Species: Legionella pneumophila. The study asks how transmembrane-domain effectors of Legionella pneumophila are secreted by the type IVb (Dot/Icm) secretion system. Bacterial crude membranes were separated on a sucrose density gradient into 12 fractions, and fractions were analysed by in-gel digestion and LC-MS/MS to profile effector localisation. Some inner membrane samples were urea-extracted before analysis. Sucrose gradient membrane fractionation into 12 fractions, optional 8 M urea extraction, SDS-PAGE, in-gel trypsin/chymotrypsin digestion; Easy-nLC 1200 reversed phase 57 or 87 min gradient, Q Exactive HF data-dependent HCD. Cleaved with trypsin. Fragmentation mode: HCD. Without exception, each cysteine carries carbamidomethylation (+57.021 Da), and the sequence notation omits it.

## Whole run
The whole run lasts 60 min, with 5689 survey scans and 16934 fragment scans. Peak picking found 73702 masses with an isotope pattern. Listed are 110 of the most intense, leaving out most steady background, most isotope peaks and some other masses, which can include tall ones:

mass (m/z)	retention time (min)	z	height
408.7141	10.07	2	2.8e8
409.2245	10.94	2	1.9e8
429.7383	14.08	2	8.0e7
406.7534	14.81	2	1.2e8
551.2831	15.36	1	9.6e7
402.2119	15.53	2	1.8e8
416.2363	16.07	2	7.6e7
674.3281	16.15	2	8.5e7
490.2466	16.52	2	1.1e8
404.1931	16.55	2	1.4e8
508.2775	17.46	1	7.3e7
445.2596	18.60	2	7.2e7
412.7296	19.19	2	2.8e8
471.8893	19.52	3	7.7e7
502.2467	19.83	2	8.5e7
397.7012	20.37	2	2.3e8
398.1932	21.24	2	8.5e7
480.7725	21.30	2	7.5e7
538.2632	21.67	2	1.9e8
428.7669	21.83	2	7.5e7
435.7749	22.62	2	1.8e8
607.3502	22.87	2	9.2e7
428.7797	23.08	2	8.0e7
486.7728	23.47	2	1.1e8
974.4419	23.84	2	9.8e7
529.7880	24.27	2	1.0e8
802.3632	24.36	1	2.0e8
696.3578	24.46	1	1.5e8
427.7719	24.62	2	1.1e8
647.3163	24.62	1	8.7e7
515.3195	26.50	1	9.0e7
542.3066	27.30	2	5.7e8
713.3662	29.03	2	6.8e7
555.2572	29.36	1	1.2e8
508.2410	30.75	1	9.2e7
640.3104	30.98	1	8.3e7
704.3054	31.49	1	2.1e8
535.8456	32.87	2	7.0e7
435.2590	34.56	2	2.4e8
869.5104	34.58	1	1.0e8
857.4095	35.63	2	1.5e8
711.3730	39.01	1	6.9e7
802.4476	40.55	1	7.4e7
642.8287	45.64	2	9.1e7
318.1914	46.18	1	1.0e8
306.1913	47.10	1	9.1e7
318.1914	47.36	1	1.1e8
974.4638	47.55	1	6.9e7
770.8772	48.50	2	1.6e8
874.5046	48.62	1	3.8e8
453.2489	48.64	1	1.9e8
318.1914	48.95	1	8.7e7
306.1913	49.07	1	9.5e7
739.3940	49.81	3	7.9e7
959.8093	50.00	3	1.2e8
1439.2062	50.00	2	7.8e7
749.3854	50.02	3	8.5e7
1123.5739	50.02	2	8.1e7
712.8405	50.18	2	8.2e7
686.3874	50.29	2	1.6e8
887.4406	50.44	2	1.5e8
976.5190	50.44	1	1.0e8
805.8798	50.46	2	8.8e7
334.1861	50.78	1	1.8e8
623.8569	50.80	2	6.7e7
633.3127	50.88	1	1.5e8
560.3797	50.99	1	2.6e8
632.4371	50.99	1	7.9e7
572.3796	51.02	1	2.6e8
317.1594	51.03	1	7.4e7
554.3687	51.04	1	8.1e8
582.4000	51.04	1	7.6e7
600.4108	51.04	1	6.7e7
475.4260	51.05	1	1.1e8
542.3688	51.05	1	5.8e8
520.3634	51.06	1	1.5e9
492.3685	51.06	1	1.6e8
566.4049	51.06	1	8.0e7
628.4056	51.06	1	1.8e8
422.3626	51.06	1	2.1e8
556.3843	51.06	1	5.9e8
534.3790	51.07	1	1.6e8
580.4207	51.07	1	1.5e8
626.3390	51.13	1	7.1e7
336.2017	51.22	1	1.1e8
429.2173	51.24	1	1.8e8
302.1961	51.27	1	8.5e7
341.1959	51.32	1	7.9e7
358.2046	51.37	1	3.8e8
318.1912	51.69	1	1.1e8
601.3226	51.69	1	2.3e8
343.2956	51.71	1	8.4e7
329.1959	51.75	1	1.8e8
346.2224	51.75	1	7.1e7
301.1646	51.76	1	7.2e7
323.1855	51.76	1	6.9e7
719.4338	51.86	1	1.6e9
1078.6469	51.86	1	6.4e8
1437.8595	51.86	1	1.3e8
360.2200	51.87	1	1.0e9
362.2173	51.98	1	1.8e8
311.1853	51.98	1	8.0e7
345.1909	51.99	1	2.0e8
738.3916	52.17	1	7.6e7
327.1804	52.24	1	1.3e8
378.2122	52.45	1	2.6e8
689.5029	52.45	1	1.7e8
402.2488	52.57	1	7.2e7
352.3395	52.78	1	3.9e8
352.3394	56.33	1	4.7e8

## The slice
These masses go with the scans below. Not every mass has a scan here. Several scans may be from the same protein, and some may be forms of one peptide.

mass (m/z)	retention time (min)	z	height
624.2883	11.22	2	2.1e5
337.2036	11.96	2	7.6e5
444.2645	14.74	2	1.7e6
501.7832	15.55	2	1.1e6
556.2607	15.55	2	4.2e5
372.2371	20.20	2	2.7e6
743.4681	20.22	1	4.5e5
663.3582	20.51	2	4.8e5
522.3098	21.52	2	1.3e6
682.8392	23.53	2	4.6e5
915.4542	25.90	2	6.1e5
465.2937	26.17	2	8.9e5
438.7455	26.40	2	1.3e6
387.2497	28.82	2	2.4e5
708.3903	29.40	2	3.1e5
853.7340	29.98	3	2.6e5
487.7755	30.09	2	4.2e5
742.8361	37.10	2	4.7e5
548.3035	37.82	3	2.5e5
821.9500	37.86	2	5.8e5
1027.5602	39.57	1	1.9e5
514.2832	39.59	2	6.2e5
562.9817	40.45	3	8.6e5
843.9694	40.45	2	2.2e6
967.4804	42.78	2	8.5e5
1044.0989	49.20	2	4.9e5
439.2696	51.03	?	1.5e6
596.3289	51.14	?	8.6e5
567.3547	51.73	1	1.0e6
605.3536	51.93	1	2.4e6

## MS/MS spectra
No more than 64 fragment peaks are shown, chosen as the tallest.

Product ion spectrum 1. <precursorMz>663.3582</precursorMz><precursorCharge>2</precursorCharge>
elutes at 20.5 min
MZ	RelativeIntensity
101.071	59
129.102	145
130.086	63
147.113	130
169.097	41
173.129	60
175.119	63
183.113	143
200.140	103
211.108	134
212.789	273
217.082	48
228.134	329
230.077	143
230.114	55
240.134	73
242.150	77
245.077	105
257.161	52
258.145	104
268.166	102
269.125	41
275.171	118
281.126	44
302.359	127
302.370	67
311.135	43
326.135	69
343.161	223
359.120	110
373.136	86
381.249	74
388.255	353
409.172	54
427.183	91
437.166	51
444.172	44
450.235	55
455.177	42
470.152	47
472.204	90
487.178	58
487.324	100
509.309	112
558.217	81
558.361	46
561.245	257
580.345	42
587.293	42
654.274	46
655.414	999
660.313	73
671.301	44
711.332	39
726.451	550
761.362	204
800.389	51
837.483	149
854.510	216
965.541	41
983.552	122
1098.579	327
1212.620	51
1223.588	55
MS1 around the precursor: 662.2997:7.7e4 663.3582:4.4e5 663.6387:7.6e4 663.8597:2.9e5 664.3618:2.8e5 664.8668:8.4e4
Proposed sequence: LNDEQAPAVLQK
P(correct): 0.99
Other possibilities: none
From: RNA-binding transcriptional accessory protein (JBJ86_04130, A0AAN5T035)
Annotated peaks: imm(Q) at 101.071; y1-H2O at 129.102; y1-NH3 at 130.086; y1 at 147.113; int. AP at 169.097; a2 at 200.140; b2-NH3 at 211.108; int. DE-CO at 217.082; b2 at 228.134; int. ND at 230.077; int. APA at 240.134; int. LQ at 242.150; int. DE at 245.077; y2-H2O at 257.161; y2-NH3 at 258.145; int. PAV at 268.166; y2 at 275.171; b3-NH3 at 326.135; b3 at 343.161; int. NDE at 359.120; int. DEQ at 373.136; int. PAVL at 381.249; y3 at 388.255; int. DEQA at 444.172; b4-NH3 at 455.177; b4 at 472.204; int. NDEQ at 487.178; y4 at 487.324; int. PAVLQ at 509.309; y5 at 558.361; b6-NH3 at 654.274; y6 at 655.414; b6 at 671.301; y7 at 726.451; y8-NH3 at 837.483; y8 at 854.510; y9-H2O at 965.541; y9 at 983.552; y10 at 1098.579; y11 at 1212.620

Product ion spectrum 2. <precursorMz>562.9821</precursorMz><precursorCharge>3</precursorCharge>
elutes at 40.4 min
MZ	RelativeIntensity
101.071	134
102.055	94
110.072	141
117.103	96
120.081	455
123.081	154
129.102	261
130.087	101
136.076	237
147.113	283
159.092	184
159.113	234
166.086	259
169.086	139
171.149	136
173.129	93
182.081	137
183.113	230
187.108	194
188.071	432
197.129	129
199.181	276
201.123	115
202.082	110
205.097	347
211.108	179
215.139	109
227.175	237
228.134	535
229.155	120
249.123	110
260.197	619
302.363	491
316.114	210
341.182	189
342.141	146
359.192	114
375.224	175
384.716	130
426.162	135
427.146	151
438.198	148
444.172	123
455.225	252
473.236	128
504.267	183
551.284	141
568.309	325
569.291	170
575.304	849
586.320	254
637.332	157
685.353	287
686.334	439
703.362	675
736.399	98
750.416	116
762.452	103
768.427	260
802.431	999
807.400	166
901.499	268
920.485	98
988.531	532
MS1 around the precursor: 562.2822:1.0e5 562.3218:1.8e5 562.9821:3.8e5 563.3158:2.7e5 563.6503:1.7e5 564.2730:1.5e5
Proposed sequence: LNSGTIISVVQAEDLK
P(correct): 0.99
Other possibilities: none
From: Uncharacterized protein (C3928_07205, A0A0C9MJM3)
Annotated peaks: imm(Q) at 101.071; imm(E) at 102.055; y1-H2O at 129.102; y1-NH3 at 130.087; y1 at 147.113; int. SV-CO at 159.113; int. IS-CO at 173.129; int. IS-H2O at 183.113; int. SV at 187.108; int. TI-H2O at 197.129; int. II-CO at 199.181; int. IS at 201.123; int. NS at 202.082; b2-NH3 at 211.108; int. TI at 215.139; int. II at 227.175; b2 at 228.134; y2 at 260.197; int. AED at 316.114; int. SGTI at 359.192; y3 at 375.224; int. QAED at 444.172; b5-H2O at 455.225; b5 at 473.236; y4 at 504.267; b6-H2O at 568.309; b6-NH3 at 569.291; y5 at 575.304; b6 at 586.320; y6-H2O at 685.353; y6-NH3 at 686.334; y6 at 703.362; b8-H2O at 768.427; y7 at 802.431; y8 at 901.499; y9 at 988.531

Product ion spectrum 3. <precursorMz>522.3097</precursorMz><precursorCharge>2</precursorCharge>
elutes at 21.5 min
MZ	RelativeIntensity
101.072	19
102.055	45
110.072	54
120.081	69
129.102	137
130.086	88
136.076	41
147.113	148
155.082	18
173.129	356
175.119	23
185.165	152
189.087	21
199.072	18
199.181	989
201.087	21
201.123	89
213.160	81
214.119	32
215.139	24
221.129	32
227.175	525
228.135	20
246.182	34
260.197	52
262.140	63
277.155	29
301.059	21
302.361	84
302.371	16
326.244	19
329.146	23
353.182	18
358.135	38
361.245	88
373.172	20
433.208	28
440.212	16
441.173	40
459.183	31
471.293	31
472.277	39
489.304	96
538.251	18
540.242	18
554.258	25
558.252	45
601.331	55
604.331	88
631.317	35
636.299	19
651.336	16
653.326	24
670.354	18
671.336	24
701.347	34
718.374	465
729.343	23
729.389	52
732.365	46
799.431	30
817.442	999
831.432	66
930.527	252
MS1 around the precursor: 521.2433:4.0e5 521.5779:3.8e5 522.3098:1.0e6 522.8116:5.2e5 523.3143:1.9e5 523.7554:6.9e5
Proposed sequence: ILVNDQTLK
P(correct): 0.99
Other possibilities: none
From: Oligopeptide transporter (lpg0713, Q5ZXL8)
Annotated peaks: imm(Q) at 101.072; y1-H2O at 129.102; y1-NH3 at 130.086; y1 at 147.113; int. LV-CO at 185.165; a2 at 199.181; int. LV at 213.160; int. VN at 214.119; int. TL at 215.139; b2 at 227.175; y2 at 260.197; b3 at 326.244; int. VND at 329.146; int. NDQ at 358.135; y3 at 361.245; int. NDQT at 459.183; y4-H2O at 471.293; y4-NH3 at 472.277; y4 at 489.304; y5 at 604.331; y6-NH3 at 701.347; y6 at 718.374; y7-H2O at 799.431; y7 at 817.442; y8 at 930.527

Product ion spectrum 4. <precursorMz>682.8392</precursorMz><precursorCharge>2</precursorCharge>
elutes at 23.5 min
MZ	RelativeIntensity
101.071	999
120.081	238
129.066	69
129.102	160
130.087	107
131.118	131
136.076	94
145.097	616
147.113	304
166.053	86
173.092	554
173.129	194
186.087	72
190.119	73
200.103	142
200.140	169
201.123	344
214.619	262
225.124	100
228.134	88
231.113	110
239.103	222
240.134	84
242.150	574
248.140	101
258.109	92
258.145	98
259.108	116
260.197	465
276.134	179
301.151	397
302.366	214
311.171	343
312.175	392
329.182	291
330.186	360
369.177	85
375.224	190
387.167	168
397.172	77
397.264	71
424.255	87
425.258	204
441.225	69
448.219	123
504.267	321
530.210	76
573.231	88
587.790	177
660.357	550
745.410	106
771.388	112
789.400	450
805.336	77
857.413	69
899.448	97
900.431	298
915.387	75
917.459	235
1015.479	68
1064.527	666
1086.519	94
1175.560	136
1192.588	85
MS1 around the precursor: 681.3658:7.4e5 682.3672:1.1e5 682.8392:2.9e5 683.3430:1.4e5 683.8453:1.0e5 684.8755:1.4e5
Proposed sequence: TAQFQEGVEDIK
P(correct): 0.99
Other possibilities: none
From: RNA-binding transcriptional accessory protein (JBJ86_04130, A0AAN5T035)
Annotated peaks: imm(Q) at 101.071; imm(F) at 120.081; y1-H2O at 129.102; y1-NH3 at 130.087; a2 at 145.097; y1 at 147.113; b2 at 173.092; int. AQ at 200.103; int. QF-CO at 248.140; int. QE at 258.109; y2 at 260.197; int. QF at 276.134; b3 at 301.151; y3 at 375.224; b4 at 448.219; y4 at 504.267; y10-H2O(2+) at 587.790; y6 at 660.357; y7-H2O at 771.388; y7 at 789.400; y8-H2O at 899.448; y8-NH3 at 900.431; y8 at 917.459; y9 at 1064.527; y10-NH3 at 1175.560; y10 at 1192.588

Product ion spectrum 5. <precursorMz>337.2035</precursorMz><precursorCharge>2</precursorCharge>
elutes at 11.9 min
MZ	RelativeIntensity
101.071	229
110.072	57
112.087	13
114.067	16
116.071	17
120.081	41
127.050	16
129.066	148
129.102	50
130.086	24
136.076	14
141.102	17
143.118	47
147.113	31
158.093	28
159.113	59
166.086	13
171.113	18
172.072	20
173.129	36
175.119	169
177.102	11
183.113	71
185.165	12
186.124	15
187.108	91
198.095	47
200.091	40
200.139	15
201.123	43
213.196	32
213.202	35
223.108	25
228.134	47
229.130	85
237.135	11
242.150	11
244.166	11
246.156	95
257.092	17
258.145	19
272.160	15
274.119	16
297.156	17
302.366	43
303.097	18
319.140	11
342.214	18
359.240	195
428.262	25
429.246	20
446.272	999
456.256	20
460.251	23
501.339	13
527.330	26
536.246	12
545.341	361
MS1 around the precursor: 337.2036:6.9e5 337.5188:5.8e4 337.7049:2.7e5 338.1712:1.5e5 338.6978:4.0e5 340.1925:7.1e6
Proposed sequence: GAVSIAR
P(correct): 0.99
Other possibilities: none
From: RNA-binding transcriptional accessory protein (JBJ86_04130, A0AAN5T035)
Annotated peaks: a2 at 101.071; imm(R-NH3) at 112.087; b2 at 129.066; int. AV-CO at 143.118; y1-NH3 at 158.093; int. VS-CO at 159.113; int. AV at 171.113; int. SI-CO at 173.129; y1 at 175.119; int. SI-H2O at 183.113; int. VS at 187.108; a3 at 200.139; int. SI at 201.123; b3 at 228.134; y2-NH3 at 229.130; y2 at 246.156; int. AVS at 258.145; int. SIA at 272.160; b4-H2O at 297.156; y3-NH3 at 342.214; y3 at 359.240; y4-H2O at 428.262; y4-NH3 at 429.246; y4 at 446.272; y5-H2O at 527.330; y5 at 545.341

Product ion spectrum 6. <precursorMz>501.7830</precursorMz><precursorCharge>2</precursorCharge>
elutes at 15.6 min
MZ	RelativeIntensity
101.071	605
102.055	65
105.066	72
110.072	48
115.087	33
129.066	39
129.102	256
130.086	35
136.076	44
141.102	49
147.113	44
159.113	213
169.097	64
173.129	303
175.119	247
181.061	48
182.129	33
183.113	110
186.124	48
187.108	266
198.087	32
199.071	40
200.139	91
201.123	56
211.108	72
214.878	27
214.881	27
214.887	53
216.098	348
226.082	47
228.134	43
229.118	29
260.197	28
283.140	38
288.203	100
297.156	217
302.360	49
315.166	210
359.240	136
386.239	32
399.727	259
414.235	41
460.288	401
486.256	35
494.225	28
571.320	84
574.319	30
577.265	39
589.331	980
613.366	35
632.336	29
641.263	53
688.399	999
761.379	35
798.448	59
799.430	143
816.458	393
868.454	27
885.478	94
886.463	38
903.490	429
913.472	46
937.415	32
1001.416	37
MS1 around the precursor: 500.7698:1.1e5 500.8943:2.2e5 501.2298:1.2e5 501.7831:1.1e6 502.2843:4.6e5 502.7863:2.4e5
Proposed sequence: VSQVETAIR
P(correct): 0.99
Other possibilities: none
From: RNA-binding transcriptional accessory protein (JBJ86_04130, A0AAN5T035)
Annotated peaks: imm(Q) at 101.071; imm(E) at 102.055; a2 at 159.113; b2-H2O at 169.097; y1 at 175.119; b2 at 187.108; int. SQ-H2O at 198.087; int. QV-CO at 200.139; int. VE-CO at 201.123; int. VE-H2O at 211.108; int. SQ at 216.098; int. QV at 228.134; int. VE at 229.118; y2 at 288.203; b3-H2O at 297.156; b3 at 315.166; y3 at 359.240; a4 at 386.239; y7-H2O(2+) at 399.727; b4 at 414.235; y4 at 460.288; y5-H2O at 571.320; y5 at 589.331; y6 at 688.399; y7-H2O at 798.448; y7-NH3 at 799.430; y7 at 816.458; y8-H2O at 885.478; y8-NH3 at 886.463; y8 at 903.490

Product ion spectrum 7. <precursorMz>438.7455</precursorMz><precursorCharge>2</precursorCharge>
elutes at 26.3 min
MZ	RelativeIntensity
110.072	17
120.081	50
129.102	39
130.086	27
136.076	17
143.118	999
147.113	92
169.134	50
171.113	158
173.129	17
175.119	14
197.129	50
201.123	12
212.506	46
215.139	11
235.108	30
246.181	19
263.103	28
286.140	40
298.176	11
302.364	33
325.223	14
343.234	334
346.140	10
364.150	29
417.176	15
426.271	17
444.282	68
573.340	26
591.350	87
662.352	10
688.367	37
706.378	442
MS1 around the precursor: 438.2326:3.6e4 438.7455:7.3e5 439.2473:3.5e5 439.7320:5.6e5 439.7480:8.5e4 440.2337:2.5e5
Proposed sequence: GIDFTPVK
P(correct): 0.99
Other possibilities: none
From: DUF4381 domain-containing protein (JBJ86_04015, A0AAN5PHX7)
Annotated peaks: imm(F) at 120.081; y1-H2O at 129.102; y1-NH3 at 130.086; a2 at 143.118; y1 at 147.113; int. PV-CO at 169.134; b2 at 171.113; int. PV at 197.129; int. DF-CO at 235.108; y2 at 246.181; int. DF at 263.103; b3 at 286.140; int. TPV at 298.176; y3-H2O at 325.223; y3 at 343.234; int. DFT-H2O at 346.140; int. DFT at 364.150; y4-H2O at 426.271; y4 at 444.282; y5-H2O at 573.340; y5 at 591.350; y6-H2O at 688.367; y6 at 706.378

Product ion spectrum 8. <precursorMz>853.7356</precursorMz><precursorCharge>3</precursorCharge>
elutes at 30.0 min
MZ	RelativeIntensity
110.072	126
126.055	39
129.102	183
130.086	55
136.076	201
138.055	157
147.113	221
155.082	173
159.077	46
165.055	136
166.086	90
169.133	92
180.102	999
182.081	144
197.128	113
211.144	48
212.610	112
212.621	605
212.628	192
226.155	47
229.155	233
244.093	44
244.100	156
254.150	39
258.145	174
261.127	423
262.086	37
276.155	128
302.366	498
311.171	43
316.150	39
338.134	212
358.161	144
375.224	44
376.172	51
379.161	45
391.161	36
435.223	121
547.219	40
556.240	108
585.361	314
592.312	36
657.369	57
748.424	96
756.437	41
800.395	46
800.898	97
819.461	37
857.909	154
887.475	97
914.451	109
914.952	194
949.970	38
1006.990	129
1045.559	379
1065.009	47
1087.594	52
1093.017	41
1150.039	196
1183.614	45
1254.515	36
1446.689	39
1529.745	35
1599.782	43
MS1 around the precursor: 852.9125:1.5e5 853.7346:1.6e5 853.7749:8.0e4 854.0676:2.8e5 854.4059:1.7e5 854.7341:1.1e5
Proposed sequence: IM[Oxidation]NGDNALDASCVHPEAYPLVEK
P(correct): 0.99
Other possibilities: none
From: RNA-binding transcriptional accessory protein (JBJ86_04130, A0AAN5T035)
Annotated peaks: imm(H) at 110.072; y1-H2O at 129.102; y1-NH3 at 130.086; imm(Y) at 136.076; y1 at 147.113; b2-CH4SO at 197.128; y2-H2O at 258.145; b2 at 261.127; y2 at 276.155; b3-CH4SO at 311.171; y3 at 375.224; b5 at 547.219; y5 at 585.361; y6 at 748.424; y14(2+) at 800.395; y7 at 819.461; y15(2+) at 857.909; y16(2+) at 914.451; y16(2+)+i at 914.952; y17(2+) at 949.970; y18(2+) at 1006.990; y9 at 1045.559; y20(2+) at 1093.017; y21(2+) at 1150.039; y14 at 1599.782

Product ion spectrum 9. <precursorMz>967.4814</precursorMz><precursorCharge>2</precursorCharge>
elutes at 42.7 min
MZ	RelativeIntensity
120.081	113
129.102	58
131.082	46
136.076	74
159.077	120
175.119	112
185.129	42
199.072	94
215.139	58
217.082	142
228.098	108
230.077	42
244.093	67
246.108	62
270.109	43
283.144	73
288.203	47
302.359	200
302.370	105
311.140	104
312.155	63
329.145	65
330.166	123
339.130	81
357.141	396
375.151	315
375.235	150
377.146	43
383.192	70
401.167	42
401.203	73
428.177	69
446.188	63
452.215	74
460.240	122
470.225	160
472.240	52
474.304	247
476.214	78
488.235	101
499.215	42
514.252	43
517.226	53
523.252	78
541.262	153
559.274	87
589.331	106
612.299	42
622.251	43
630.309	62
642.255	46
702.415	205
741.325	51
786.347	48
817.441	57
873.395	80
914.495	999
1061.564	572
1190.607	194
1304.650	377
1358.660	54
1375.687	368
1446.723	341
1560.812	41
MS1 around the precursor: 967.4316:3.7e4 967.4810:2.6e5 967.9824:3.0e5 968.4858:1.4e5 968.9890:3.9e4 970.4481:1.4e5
Proposed sequence: SASEIAANEFPDLDVSLR
P(correct): 0.99
Other possibilities: none
From: RNA-binding transcriptional accessory protein (JBJ86_04130, A0AAN5T035)
Annotated peaks: imm(F) at 120.081; a2 at 131.082; b2 at 159.077; y1 at 175.119; int. IA at 185.129; int. SE-H2O at 199.072; int. SE at 217.082; b3-H2O at 228.098; int. NE at 244.093; b3 at 246.108; y2 at 288.203; int. SEI-H2O at 312.155; int. SEI at 330.166; b4-H2O at 357.141; b4 at 375.151; y3 at 375.235; int. ASEI at 401.203; a5 at 460.240; b5-H2O at 470.225; y4 at 474.304; b5 at 488.235; b6-H2O at 541.262; b6 at 559.274; y5 at 589.331; b7-H2O at 612.299; b7 at 630.309; y6 at 702.415; y7 at 817.441; b9 at 873.395; y8 at 914.495; y9 at 1061.564; y10 at 1190.607; y11 at 1304.650; y12-NH3 at 1358.660; y12 at 1375.687; y13 at 1446.723

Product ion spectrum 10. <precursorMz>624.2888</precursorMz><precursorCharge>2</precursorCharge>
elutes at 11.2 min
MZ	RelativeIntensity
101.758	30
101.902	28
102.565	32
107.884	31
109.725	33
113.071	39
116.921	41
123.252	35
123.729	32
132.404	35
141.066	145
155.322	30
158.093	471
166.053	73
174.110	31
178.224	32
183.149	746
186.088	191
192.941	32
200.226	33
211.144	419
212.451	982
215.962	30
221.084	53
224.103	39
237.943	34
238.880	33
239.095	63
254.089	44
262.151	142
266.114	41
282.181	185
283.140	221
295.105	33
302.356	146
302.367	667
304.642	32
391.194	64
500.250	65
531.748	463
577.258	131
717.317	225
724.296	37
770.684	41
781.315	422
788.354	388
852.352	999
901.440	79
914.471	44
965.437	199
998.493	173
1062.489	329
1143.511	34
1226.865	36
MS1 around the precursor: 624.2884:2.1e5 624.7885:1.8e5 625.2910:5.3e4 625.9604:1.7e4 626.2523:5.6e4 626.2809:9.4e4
Proposed sequence: NAPIAGM[Oxidation]ADESR
P(correct): 0.99
Other possibilities: none
From: GMP synthase [glutamine-hydrolyzing] (guaA, Q5ZUS0)
Annotated peaks: a2 at 158.093; int. PI-CO at 183.149; b2 at 186.088; int. PI at 211.144; y2 at 262.151; b3-NH3 at 266.114; int. API at 282.181; b3 at 283.140; y3 at 391.194; y10(2+) at 531.748; y5 at 577.258; y7-CH4SO at 717.317; y6 at 724.296; y7 at 781.315; y8-CH4SO at 788.354; y8 at 852.352; y9-CH4SO at 901.440; y9 at 965.437; y10-CH4SO at 998.493; y10 at 1062.489

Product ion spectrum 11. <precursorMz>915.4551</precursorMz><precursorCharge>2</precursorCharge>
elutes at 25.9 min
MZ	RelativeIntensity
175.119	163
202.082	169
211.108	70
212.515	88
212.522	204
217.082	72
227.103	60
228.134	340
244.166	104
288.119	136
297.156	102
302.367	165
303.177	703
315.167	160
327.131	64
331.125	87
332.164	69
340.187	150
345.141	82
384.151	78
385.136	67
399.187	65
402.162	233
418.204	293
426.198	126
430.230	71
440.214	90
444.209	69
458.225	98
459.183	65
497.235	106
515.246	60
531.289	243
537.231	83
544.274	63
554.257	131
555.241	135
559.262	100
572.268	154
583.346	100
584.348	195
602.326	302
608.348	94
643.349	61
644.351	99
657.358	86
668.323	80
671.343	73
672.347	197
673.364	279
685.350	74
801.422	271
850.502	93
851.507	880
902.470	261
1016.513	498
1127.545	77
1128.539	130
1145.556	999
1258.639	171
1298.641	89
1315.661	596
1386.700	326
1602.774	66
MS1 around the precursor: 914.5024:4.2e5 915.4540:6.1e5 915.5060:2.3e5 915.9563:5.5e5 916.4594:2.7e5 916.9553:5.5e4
Proposed sequence: INSEAGIENTQAALDGAR
P(correct): 0.99
Other possibilities: none
From: RNA-binding transcriptional accessory protein (JBJ86_04130, A0AAN5T035)
Annotated peaks: y1 at 175.119; int. NS at 202.082; b2-NH3 at 211.108; int. SE at 217.082; b2 at 228.134; int. SEA at 288.119; b3-H2O at 297.156; y3 at 303.177; b3 at 315.167; int. ENT-H2O at 327.131; int. NSE at 331.125; int. ENT at 345.141; int. NSEA at 402.162; y4 at 418.204; b4-H2O at 426.198; b4 at 444.209; int. IENT at 458.225; b5-H2O at 497.235; b5 at 515.246; y5 at 531.289; a6 at 544.274; b6-H2O at 554.257; b6-NH3 at 555.241; b6 at 572.268; y6 at 602.326; a7 at 657.358; b7-NH3 at 668.323; y7 at 673.364; b7 at 685.350; y8 at 801.422; y9 at 902.470; y10 at 1016.513; y11-H2O at 1127.545; y11-NH3 at 1128.539; y11 at 1145.556; y12 at 1258.639; y13-NH3 at 1298.641; y13 at 1315.661; y14 at 1386.700; y16 at 1602.774

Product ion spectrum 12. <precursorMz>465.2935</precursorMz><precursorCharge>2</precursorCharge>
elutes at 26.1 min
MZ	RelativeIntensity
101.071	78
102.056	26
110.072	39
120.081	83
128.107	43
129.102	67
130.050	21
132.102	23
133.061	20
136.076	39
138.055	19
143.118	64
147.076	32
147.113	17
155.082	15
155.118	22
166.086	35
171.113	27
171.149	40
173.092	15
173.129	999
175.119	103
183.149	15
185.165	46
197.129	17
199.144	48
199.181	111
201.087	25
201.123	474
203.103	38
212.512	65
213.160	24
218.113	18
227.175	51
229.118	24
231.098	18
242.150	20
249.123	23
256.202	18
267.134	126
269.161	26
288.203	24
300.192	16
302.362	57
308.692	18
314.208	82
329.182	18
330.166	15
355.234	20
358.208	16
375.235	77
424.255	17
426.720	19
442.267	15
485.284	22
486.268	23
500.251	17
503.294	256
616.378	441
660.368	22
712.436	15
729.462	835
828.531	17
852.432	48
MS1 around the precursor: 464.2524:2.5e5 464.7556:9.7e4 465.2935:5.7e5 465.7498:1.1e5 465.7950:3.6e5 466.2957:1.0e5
Proposed sequence: TVILQSIR
P(correct): 0.99
Other possibilities: none
From: RNA-binding transcriptional accessory protein (JBJ86_04130, A0AAN5T035)
Annotated peaks: imm(Q) at 101.071; a2 at 173.129; y1 at 175.119; int. VI-CO at 185.165; int. IL-CO at 199.181; b2 at 201.123; int. VI at 213.160; int. IL at 227.175; int. LQ at 242.150; y2 at 288.203; y5(2+) at 308.692; b3 at 314.208; int. LQS at 329.182; int. ILQ at 355.234; y3-NH3 at 358.208; y3 at 375.235; int. ILQS at 442.267; y4-H2O at 485.284; y4-NH3 at 486.268; y4 at 503.294; y5 at 616.378; y6-NH3 at 712.436; y6 at 729.462; y7 at 828.531

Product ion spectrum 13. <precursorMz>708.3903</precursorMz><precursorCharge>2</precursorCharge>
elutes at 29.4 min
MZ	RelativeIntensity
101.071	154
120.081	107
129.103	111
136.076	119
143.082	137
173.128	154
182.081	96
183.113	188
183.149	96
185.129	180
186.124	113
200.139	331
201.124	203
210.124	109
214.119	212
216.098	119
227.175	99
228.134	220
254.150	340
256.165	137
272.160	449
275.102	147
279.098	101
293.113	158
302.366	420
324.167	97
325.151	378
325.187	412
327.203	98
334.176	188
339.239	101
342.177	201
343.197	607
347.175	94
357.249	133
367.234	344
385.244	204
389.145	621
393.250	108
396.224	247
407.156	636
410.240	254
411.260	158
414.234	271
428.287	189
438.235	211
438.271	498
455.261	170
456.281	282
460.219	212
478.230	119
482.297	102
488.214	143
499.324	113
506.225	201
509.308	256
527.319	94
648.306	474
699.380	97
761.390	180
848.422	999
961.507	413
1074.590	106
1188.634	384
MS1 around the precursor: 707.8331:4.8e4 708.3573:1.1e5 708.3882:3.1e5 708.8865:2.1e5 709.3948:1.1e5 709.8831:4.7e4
Proposed sequence: QVNLISIGNGTGSR
P(correct): 0.90
Other possibilities: none
From: RNA-binding transcriptional accessory protein (JBJ86_04130, A0AAN5T035)
Annotated peaks: a1 at 101.071; a2 at 200.139; b2-H2O at 210.124; int. GTG at 216.098; b2 at 228.134; b3-H2O at 324.167; b3-NH3 at 325.151; int. VNL at 327.203; b3 at 342.177; b4-NH3 at 438.235; b4 at 455.261; y5-NH3 at 460.219; y7 at 648.306; p-H2O(2+) at 699.380; y8 at 761.390; y9 at 848.422; y10 at 961.507; y11 at 1074.590; y12 at 1188.634

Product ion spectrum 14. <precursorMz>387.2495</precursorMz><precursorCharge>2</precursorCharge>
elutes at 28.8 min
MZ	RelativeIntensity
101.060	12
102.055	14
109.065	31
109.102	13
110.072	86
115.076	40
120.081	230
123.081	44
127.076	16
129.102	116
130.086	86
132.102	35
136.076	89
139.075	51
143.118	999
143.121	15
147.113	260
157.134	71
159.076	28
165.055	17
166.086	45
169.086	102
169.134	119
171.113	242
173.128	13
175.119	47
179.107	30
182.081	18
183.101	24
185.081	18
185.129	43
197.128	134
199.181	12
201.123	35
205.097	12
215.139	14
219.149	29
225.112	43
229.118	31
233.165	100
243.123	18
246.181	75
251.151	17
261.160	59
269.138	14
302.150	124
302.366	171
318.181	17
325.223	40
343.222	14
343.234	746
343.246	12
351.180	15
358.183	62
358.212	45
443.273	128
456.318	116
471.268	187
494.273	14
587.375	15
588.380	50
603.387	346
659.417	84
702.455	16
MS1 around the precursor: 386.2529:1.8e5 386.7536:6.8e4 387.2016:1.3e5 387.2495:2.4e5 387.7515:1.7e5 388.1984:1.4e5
Proposed sequence: AVFLPVK
P(correct): 0.99
Other possibilities: none
From: GMP synthase [glutamine-hydrolyzing] (guaA, Q5ZUS0)
Annotated peaks: imm(F) at 120.081; y1-H2O at 129.102; y1-NH3 at 130.086; a2 at 143.118; y1 at 147.113; int. PV-CO at 169.134; b2 at 171.113; int. PV at 197.128; int. FL-CO at 233.165; y2 at 246.181; int. FL at 261.160; b3 at 318.181; y3-H2O at 325.223; y6-NH3(2+) at 343.222; y3 at 343.234; int. FLP at 358.212; y4 at 456.318; y5 at 603.387; y6 at 702.455

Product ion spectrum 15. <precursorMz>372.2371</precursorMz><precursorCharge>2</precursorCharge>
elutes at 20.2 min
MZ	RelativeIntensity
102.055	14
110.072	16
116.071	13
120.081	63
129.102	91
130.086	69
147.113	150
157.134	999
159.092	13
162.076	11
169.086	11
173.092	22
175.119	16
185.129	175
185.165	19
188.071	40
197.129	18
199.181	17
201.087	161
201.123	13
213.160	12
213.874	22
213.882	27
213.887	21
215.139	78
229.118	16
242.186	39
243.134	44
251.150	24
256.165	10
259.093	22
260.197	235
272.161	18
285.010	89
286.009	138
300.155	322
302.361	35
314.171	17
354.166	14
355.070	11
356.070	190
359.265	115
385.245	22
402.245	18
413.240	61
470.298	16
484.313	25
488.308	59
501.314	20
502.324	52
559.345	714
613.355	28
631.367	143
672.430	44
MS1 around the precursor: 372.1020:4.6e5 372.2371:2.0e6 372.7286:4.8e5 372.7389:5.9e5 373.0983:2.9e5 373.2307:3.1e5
Proposed sequence: AIAEVLK
P(correct): 0.99
Other possibilities: none
From: Oligopeptide transporter (lpg0713, Q5ZXL8)
Annotated peaks: imm(E) at 102.055; y1-H2O at 129.102; y1-NH3 at 130.086; y1 at 147.113; a2 at 157.134; int. AE-CO at 173.092; b2 at 185.129; int. VL-CO at 185.165; int. AE at 201.087; int. EV-CO at 201.123; int. VL at 213.160; int. EV at 229.118; y2-H2O at 242.186; b3 at 256.165; y2 at 260.197; int. AEV at 300.155; int. IAE at 314.171; y3 at 359.265; int. IAEV at 413.240; y4-H2O at 470.298; y4 at 488.308; y5 at 559.345; y6 at 672.430

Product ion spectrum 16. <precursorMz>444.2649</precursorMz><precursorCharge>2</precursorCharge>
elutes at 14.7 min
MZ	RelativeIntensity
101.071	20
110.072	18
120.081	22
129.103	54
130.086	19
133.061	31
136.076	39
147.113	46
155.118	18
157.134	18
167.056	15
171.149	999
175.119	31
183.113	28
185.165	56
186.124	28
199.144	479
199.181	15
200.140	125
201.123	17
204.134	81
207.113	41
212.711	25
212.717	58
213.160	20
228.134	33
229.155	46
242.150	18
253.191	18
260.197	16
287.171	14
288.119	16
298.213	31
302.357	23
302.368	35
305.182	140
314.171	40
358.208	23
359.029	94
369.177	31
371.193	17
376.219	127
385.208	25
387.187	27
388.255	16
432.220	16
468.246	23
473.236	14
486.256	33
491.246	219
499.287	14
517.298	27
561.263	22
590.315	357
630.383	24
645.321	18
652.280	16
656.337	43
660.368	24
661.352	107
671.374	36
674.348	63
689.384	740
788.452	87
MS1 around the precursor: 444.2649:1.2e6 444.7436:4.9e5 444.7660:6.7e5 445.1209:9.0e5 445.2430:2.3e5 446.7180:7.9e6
Proposed sequence: VVVVDATGK
P(correct): 0.99
Other possibilities: none
From: RNA-binding transcriptional accessory protein (JBJ86_04130, A0AAN5T035)
Annotated peaks: y1-H2O at 129.103; y1-NH3 at 130.086; y1 at 147.113; a2 at 171.149; y2-H2O at 186.124; b2 at 199.144; y2 at 204.134; y3-H2O at 287.171; int. DAT at 288.119; b3 at 298.213; y3 at 305.182; int. VVD at 314.171; y4-H2O at 358.208; y4 at 376.219; int. VVDA at 385.208; int. VDAT at 387.187; y5-H2O at 473.236; y5 at 491.246; y6 at 590.315; y7-H2O at 671.374; y7 at 689.384; y8 at 788.452

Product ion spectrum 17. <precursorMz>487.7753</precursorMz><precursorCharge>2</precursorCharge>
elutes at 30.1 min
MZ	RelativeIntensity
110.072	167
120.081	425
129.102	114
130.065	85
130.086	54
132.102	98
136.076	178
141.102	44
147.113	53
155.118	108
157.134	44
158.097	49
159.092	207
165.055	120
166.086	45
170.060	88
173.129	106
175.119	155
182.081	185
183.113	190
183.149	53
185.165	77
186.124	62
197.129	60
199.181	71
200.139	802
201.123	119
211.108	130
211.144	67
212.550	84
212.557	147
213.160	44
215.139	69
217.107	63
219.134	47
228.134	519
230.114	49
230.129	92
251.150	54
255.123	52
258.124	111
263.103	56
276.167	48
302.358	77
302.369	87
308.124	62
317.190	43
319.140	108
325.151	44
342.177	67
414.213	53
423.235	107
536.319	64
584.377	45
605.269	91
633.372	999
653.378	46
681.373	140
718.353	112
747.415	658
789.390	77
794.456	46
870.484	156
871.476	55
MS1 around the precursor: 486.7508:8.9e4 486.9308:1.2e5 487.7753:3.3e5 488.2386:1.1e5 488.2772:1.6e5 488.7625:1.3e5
Proposed sequence: NLNPLFTR
P(correct): 0.99
Other possibilities: none
From: DUF4381 domain-containing protein (JBJ86_04015, A0AAN5PHX7)
Annotated peaks: imm(F) at 120.081; y1 at 175.119; int. PL-CO at 183.149; a2 at 200.139; b2-NH3 at 211.108; int. PL at 211.144; b2 at 228.134; y2 at 276.167; y5(2+) at 317.190; b3-NH3 at 325.151; b3 at 342.177; y3 at 423.235; y4 at 536.319; y5 at 633.372; b6-H2O at 681.373; y6 at 747.415

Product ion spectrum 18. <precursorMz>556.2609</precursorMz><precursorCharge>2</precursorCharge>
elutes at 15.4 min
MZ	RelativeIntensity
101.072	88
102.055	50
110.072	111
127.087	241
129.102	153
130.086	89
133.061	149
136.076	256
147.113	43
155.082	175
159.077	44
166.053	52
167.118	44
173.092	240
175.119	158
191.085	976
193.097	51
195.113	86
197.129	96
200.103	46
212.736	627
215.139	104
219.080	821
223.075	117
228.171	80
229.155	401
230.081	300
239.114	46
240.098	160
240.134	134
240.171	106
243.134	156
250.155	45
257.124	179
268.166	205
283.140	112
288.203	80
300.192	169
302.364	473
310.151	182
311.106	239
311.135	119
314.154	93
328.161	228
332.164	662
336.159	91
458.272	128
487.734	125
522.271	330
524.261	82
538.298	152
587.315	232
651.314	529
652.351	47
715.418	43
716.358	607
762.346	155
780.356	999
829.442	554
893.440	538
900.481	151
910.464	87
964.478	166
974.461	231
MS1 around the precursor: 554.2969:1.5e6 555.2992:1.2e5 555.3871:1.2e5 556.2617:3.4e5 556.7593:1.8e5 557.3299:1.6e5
Proposed sequence: M[Oxidation]ALEESM[Oxidation]IR
P(correct): 0.99
Other possibilities: none
From: Oligopeptide transporter (lpg0713, Q5ZXL8)
Annotated peaks: imm(E) at 102.055; b2-CH4SO at 155.082; y1 at 175.119; a2 at 191.085; b2 at 219.080; b3-CH4SO at 268.166; y2 at 288.203; b3-H2O at 314.154; b3 at 332.164; y4-CH4SO at 458.272; y4 at 522.271; p-CH4SO(2+) at 524.261; y5-CH4SO at 587.315; y5 at 651.314; y6-CH4SO at 716.358; y6-H2O at 762.346; y6 at 780.356; y7-CH4SO at 829.442; y7 at 893.440; y8-CH4SO at 900.481; y8 at 964.478

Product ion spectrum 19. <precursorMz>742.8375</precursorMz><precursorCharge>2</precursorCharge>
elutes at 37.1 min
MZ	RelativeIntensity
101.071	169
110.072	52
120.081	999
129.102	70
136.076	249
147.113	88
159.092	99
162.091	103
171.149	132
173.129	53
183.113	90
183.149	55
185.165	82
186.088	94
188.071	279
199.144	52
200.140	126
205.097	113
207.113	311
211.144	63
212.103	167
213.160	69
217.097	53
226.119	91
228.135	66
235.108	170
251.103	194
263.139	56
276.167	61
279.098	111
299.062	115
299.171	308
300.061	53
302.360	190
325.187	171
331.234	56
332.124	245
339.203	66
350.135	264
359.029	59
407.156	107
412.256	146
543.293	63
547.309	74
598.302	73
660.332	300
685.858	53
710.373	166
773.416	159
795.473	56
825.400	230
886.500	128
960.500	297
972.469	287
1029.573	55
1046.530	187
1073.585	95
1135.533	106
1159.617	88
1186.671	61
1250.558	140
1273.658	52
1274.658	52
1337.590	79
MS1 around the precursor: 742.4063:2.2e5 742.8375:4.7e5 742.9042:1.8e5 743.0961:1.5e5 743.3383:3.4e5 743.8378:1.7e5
Proposed sequence: FSDYFDYSEAIK
P(correct): 0.99
Other possibilities: none
From: RNA-binding transcriptional accessory protein (JBJ86_04130, A0AAN5T035)
Annotated peaks: imm(F) at 120.081; y1-H2O at 129.102; imm(Y) at 136.076; y1 at 147.113; a2 at 207.113; b2-H2O at 217.097; b2 at 235.108; y3 at 331.234; b3-H2O at 332.124; b3 at 350.135; y5 at 547.309; y6 at 710.373; y7 at 825.400; y8 at 972.469; y9 at 1135.533; y10 at 1250.558; y11 at 1337.590

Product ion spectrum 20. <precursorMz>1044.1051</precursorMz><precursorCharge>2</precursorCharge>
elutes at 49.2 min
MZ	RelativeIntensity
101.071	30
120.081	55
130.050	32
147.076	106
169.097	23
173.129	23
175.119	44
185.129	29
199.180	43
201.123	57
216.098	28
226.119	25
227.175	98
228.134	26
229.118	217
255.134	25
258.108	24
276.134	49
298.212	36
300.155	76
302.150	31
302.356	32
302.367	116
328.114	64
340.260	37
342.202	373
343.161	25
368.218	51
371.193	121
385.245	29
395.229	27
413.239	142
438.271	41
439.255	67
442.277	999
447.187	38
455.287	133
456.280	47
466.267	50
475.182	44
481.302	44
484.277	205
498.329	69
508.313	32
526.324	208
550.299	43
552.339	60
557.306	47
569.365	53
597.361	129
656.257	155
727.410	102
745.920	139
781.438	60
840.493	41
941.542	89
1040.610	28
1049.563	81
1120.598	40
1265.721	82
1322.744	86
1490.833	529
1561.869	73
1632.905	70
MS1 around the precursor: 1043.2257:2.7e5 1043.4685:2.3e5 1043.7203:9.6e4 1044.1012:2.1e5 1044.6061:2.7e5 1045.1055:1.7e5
Proposed sequence: DLLLAAPAGPQVTIGLDPGIR
P(correct): 0.90
Other possibilities: none
From: RNA-binding transcriptional accessory protein (JBJ86_04130, A0AAN5T035)
Annotated peaks: imm(Q) at 101.071; int. AP at 169.097; y1 at 175.119; int. LA at 185.129; int. LL-CO at 199.180; a2 at 201.123; int. PQ at 226.119; int. LL at 227.175; int. QV at 228.134; b2 at 229.118; int. LLA at 298.212; int. LLL at 340.260; b3 at 342.202; int. TIGL at 385.245; y4 at 442.277; b4 at 455.287; a5 at 498.329; b5-H2O at 508.313; b5 at 526.324; int. PAGPQV at 550.299; y5 at 557.306; a6 at 569.365; b6 at 597.361; y7 at 727.410; y15(2+) at 745.920; y16(2+) at 781.438; y8 at 840.493; y9 at 941.542; y10 at 1040.610; y12 at 1265.721; y13 at 1322.744; y15 at 1490.833; y16 at 1561.869; y17 at 1632.905

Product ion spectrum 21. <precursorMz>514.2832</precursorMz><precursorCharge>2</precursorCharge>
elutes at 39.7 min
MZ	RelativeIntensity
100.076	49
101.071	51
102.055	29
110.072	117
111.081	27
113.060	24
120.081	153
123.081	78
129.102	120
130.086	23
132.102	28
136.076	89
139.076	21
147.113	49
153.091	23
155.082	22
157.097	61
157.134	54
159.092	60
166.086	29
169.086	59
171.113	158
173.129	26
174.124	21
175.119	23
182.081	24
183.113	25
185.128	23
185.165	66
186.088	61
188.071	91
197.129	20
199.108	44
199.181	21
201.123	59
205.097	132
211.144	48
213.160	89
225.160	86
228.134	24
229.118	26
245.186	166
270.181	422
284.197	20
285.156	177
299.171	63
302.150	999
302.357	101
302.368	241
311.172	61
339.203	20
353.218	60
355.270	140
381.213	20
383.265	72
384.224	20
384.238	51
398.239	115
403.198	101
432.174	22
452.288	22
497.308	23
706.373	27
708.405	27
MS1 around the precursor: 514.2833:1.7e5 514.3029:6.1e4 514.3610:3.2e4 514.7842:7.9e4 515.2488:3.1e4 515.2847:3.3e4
Proposed sequence: VGQLVGATPW
P(correct): 0.99
Other possibilities: none
From: Oligopeptide transporter (lpg0713, Q5ZXL8)
Annotated peaks: imm(Q) at 101.071; a2 at 129.102; b2 at 157.097; imm(W) at 159.092; y1 at 205.097; int. VGA at 228.134; int. LVG at 270.181; b3 at 285.156; int. GQL at 299.171; y2 at 302.150; b4-NH3 at 381.213; b4 at 398.239; y3 at 403.198; b5 at 497.308; b8-H2O at 708.405

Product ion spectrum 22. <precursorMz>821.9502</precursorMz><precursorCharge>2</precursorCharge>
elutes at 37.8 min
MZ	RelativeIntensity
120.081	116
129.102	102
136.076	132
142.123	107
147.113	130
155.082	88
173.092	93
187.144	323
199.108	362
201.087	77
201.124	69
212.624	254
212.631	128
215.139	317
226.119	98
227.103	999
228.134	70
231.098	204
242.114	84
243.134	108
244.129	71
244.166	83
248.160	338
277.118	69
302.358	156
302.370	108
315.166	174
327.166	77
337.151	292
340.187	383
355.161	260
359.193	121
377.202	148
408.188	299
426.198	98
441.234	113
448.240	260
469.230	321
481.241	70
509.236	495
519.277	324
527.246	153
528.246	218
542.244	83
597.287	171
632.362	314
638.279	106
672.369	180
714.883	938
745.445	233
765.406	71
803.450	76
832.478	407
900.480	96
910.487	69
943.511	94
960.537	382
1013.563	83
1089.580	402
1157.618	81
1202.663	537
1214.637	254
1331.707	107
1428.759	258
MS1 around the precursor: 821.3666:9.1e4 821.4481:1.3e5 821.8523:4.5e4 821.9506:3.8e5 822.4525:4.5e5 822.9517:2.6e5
Proposed sequence: LTPELEQSILAAETK
P(correct): 0.99
Other possibilities: none
From: RNA-binding transcriptional accessory protein (JBJ86_04130, A0AAN5T035)
Annotated peaks: y1-H2O at 129.102; y1 at 147.113; int. AE-CO at 173.092; a2 at 187.144; int. TP at 199.108; int. AE at 201.087; int. SI at 201.124; b2 at 215.139; int. PE at 227.103; int. ET at 231.098; int. EL at 243.134; y2 at 248.160; int. PEL at 340.187; y3-H2O at 359.193; y3 at 377.202; b4 at 441.234; y4 at 448.240; int. PELE at 469.230; y5 at 519.277; int. PELEQ at 597.287; y6 at 632.362; y13(2+) at 714.883; y7 at 745.445; y14(2+) at 765.406; y8 at 832.478; y9-NH3 at 943.511; y9 at 960.537; y10 at 1089.580; y11 at 1202.663; y12 at 1331.707; y13 at 1428.759

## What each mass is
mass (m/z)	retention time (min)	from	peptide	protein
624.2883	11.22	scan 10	NAPIAGM[Oxidation]ADESR	guaA
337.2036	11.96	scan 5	GAVSIAR	RNA-binding transcriptional accessory protein (A0AAN5T035)
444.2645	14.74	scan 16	VVVVDATGK	RNA-binding transcriptional accessory protein (A0AAN5T035)
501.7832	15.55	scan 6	VSQVETAIR	RNA-binding transcriptional accessory protein (A0AAN5T035)
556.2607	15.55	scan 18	M[Oxidation]ALEESM[Oxidation]IR	Oligopeptide transporter (Q5ZXL8)
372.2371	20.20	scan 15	AIAEVLK	Oligopeptide transporter (Q5ZXL8)
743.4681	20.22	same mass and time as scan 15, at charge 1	AIAEVLK	Oligopeptide transporter (Q5ZXL8)
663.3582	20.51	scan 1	LNDEQAPAVLQK	RNA-binding transcriptional accessory protein (A0AAN5T035)
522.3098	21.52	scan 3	ILVNDQTLK	Oligopeptide transporter (Q5ZXL8)
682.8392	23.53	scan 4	TAQFQEGVEDIK	RNA-binding transcriptional accessory protein (A0AAN5T035)
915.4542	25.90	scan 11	INSEAGIENTQAALDGAR	RNA-binding transcriptional accessory protein (A0AAN5T035)
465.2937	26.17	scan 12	TVILQSIR	RNA-binding transcriptional accessory protein (A0AAN5T035)
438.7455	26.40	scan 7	GIDFTPVK	DUF4381 domain-containing protein (A0AAN5PHX7)
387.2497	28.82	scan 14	AVFLPVK	guaA
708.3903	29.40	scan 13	QVNLISIGNGTGSR	RNA-binding transcriptional accessory protein (A0AAN5T035)
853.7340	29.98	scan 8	IM[Oxidation]NGDNALDASCVHPEAYPLVEK	RNA-binding transcriptional accessory protein (A0AAN5T035)
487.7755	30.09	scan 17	NLNPLFTR	DUF4381 domain-containing protein (A0AAN5PHX7)
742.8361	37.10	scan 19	FSDYFDYSEAIK	RNA-binding transcriptional accessory protein (A0AAN5T035)
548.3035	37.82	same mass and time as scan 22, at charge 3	LTPELEQSILAAETK	RNA-binding transcriptional accessory protein (A0AAN5T035)
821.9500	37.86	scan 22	LTPELEQSILAAETK	RNA-binding transcriptional accessory protein (A0AAN5T035)
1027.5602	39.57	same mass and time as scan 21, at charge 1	VGQLVGATPW	Oligopeptide transporter (Q5ZXL8)
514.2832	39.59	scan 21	VGQLVGATPW	Oligopeptide transporter (Q5ZXL8)
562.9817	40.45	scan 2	LNSGTIISVVQAEDLK	Uncharacterized protein (A0A0C9MJM3)
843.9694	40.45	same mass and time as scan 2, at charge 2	LNSGTIISVVQAEDLK	Uncharacterized protein (A0A0C9MJM3)
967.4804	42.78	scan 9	SASEIAANEFPDLDVSLR	RNA-binding transcriptional accessory protein (A0AAN5T035)
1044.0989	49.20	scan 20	DLLLAAPAGPQVTIGLDPGIR	RNA-binding transcriptional accessory protein (A0AAN5T035)
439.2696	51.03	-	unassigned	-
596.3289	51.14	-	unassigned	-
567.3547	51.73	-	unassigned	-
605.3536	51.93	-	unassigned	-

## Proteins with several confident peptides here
- Scans 1, 4, 5, 6, 8, 9, 11, 12, 13, 16, 19, 20 and 22: 13 peptides of RNA-binding transcriptional accessory protein (JBJ86_04130, A0AAN5T035). These scans cover residues 20-28, 73-80, 85-99, 148-165, 207-218, 314-334, 339-347, 378-391, 423-447, 555-577, 634-645 and 720-731 of its 789 residues.
- Scans 3, 15, 18 and 21: 4 peptides of Oligopeptide transporter (lpg0713, Q5ZXL8). These scans cover residues 130-138, 144-150, 446-455 and 588-596 of its 666 residues.
- Scans 7 and 17: 2 peptides of DUF4381 domain-containing protein (JBJ86_04015, A0AAN5PHX7). These scans cover residues 118-125 and 140-147 of its 161 residues.
- Scans 10 and 14: 2 peptides of GMP synthase [glutamine-hydrolyzing] (guaA, Q5ZUS0). These scans cover residues 161-172 and 449-455 of its 525 residues.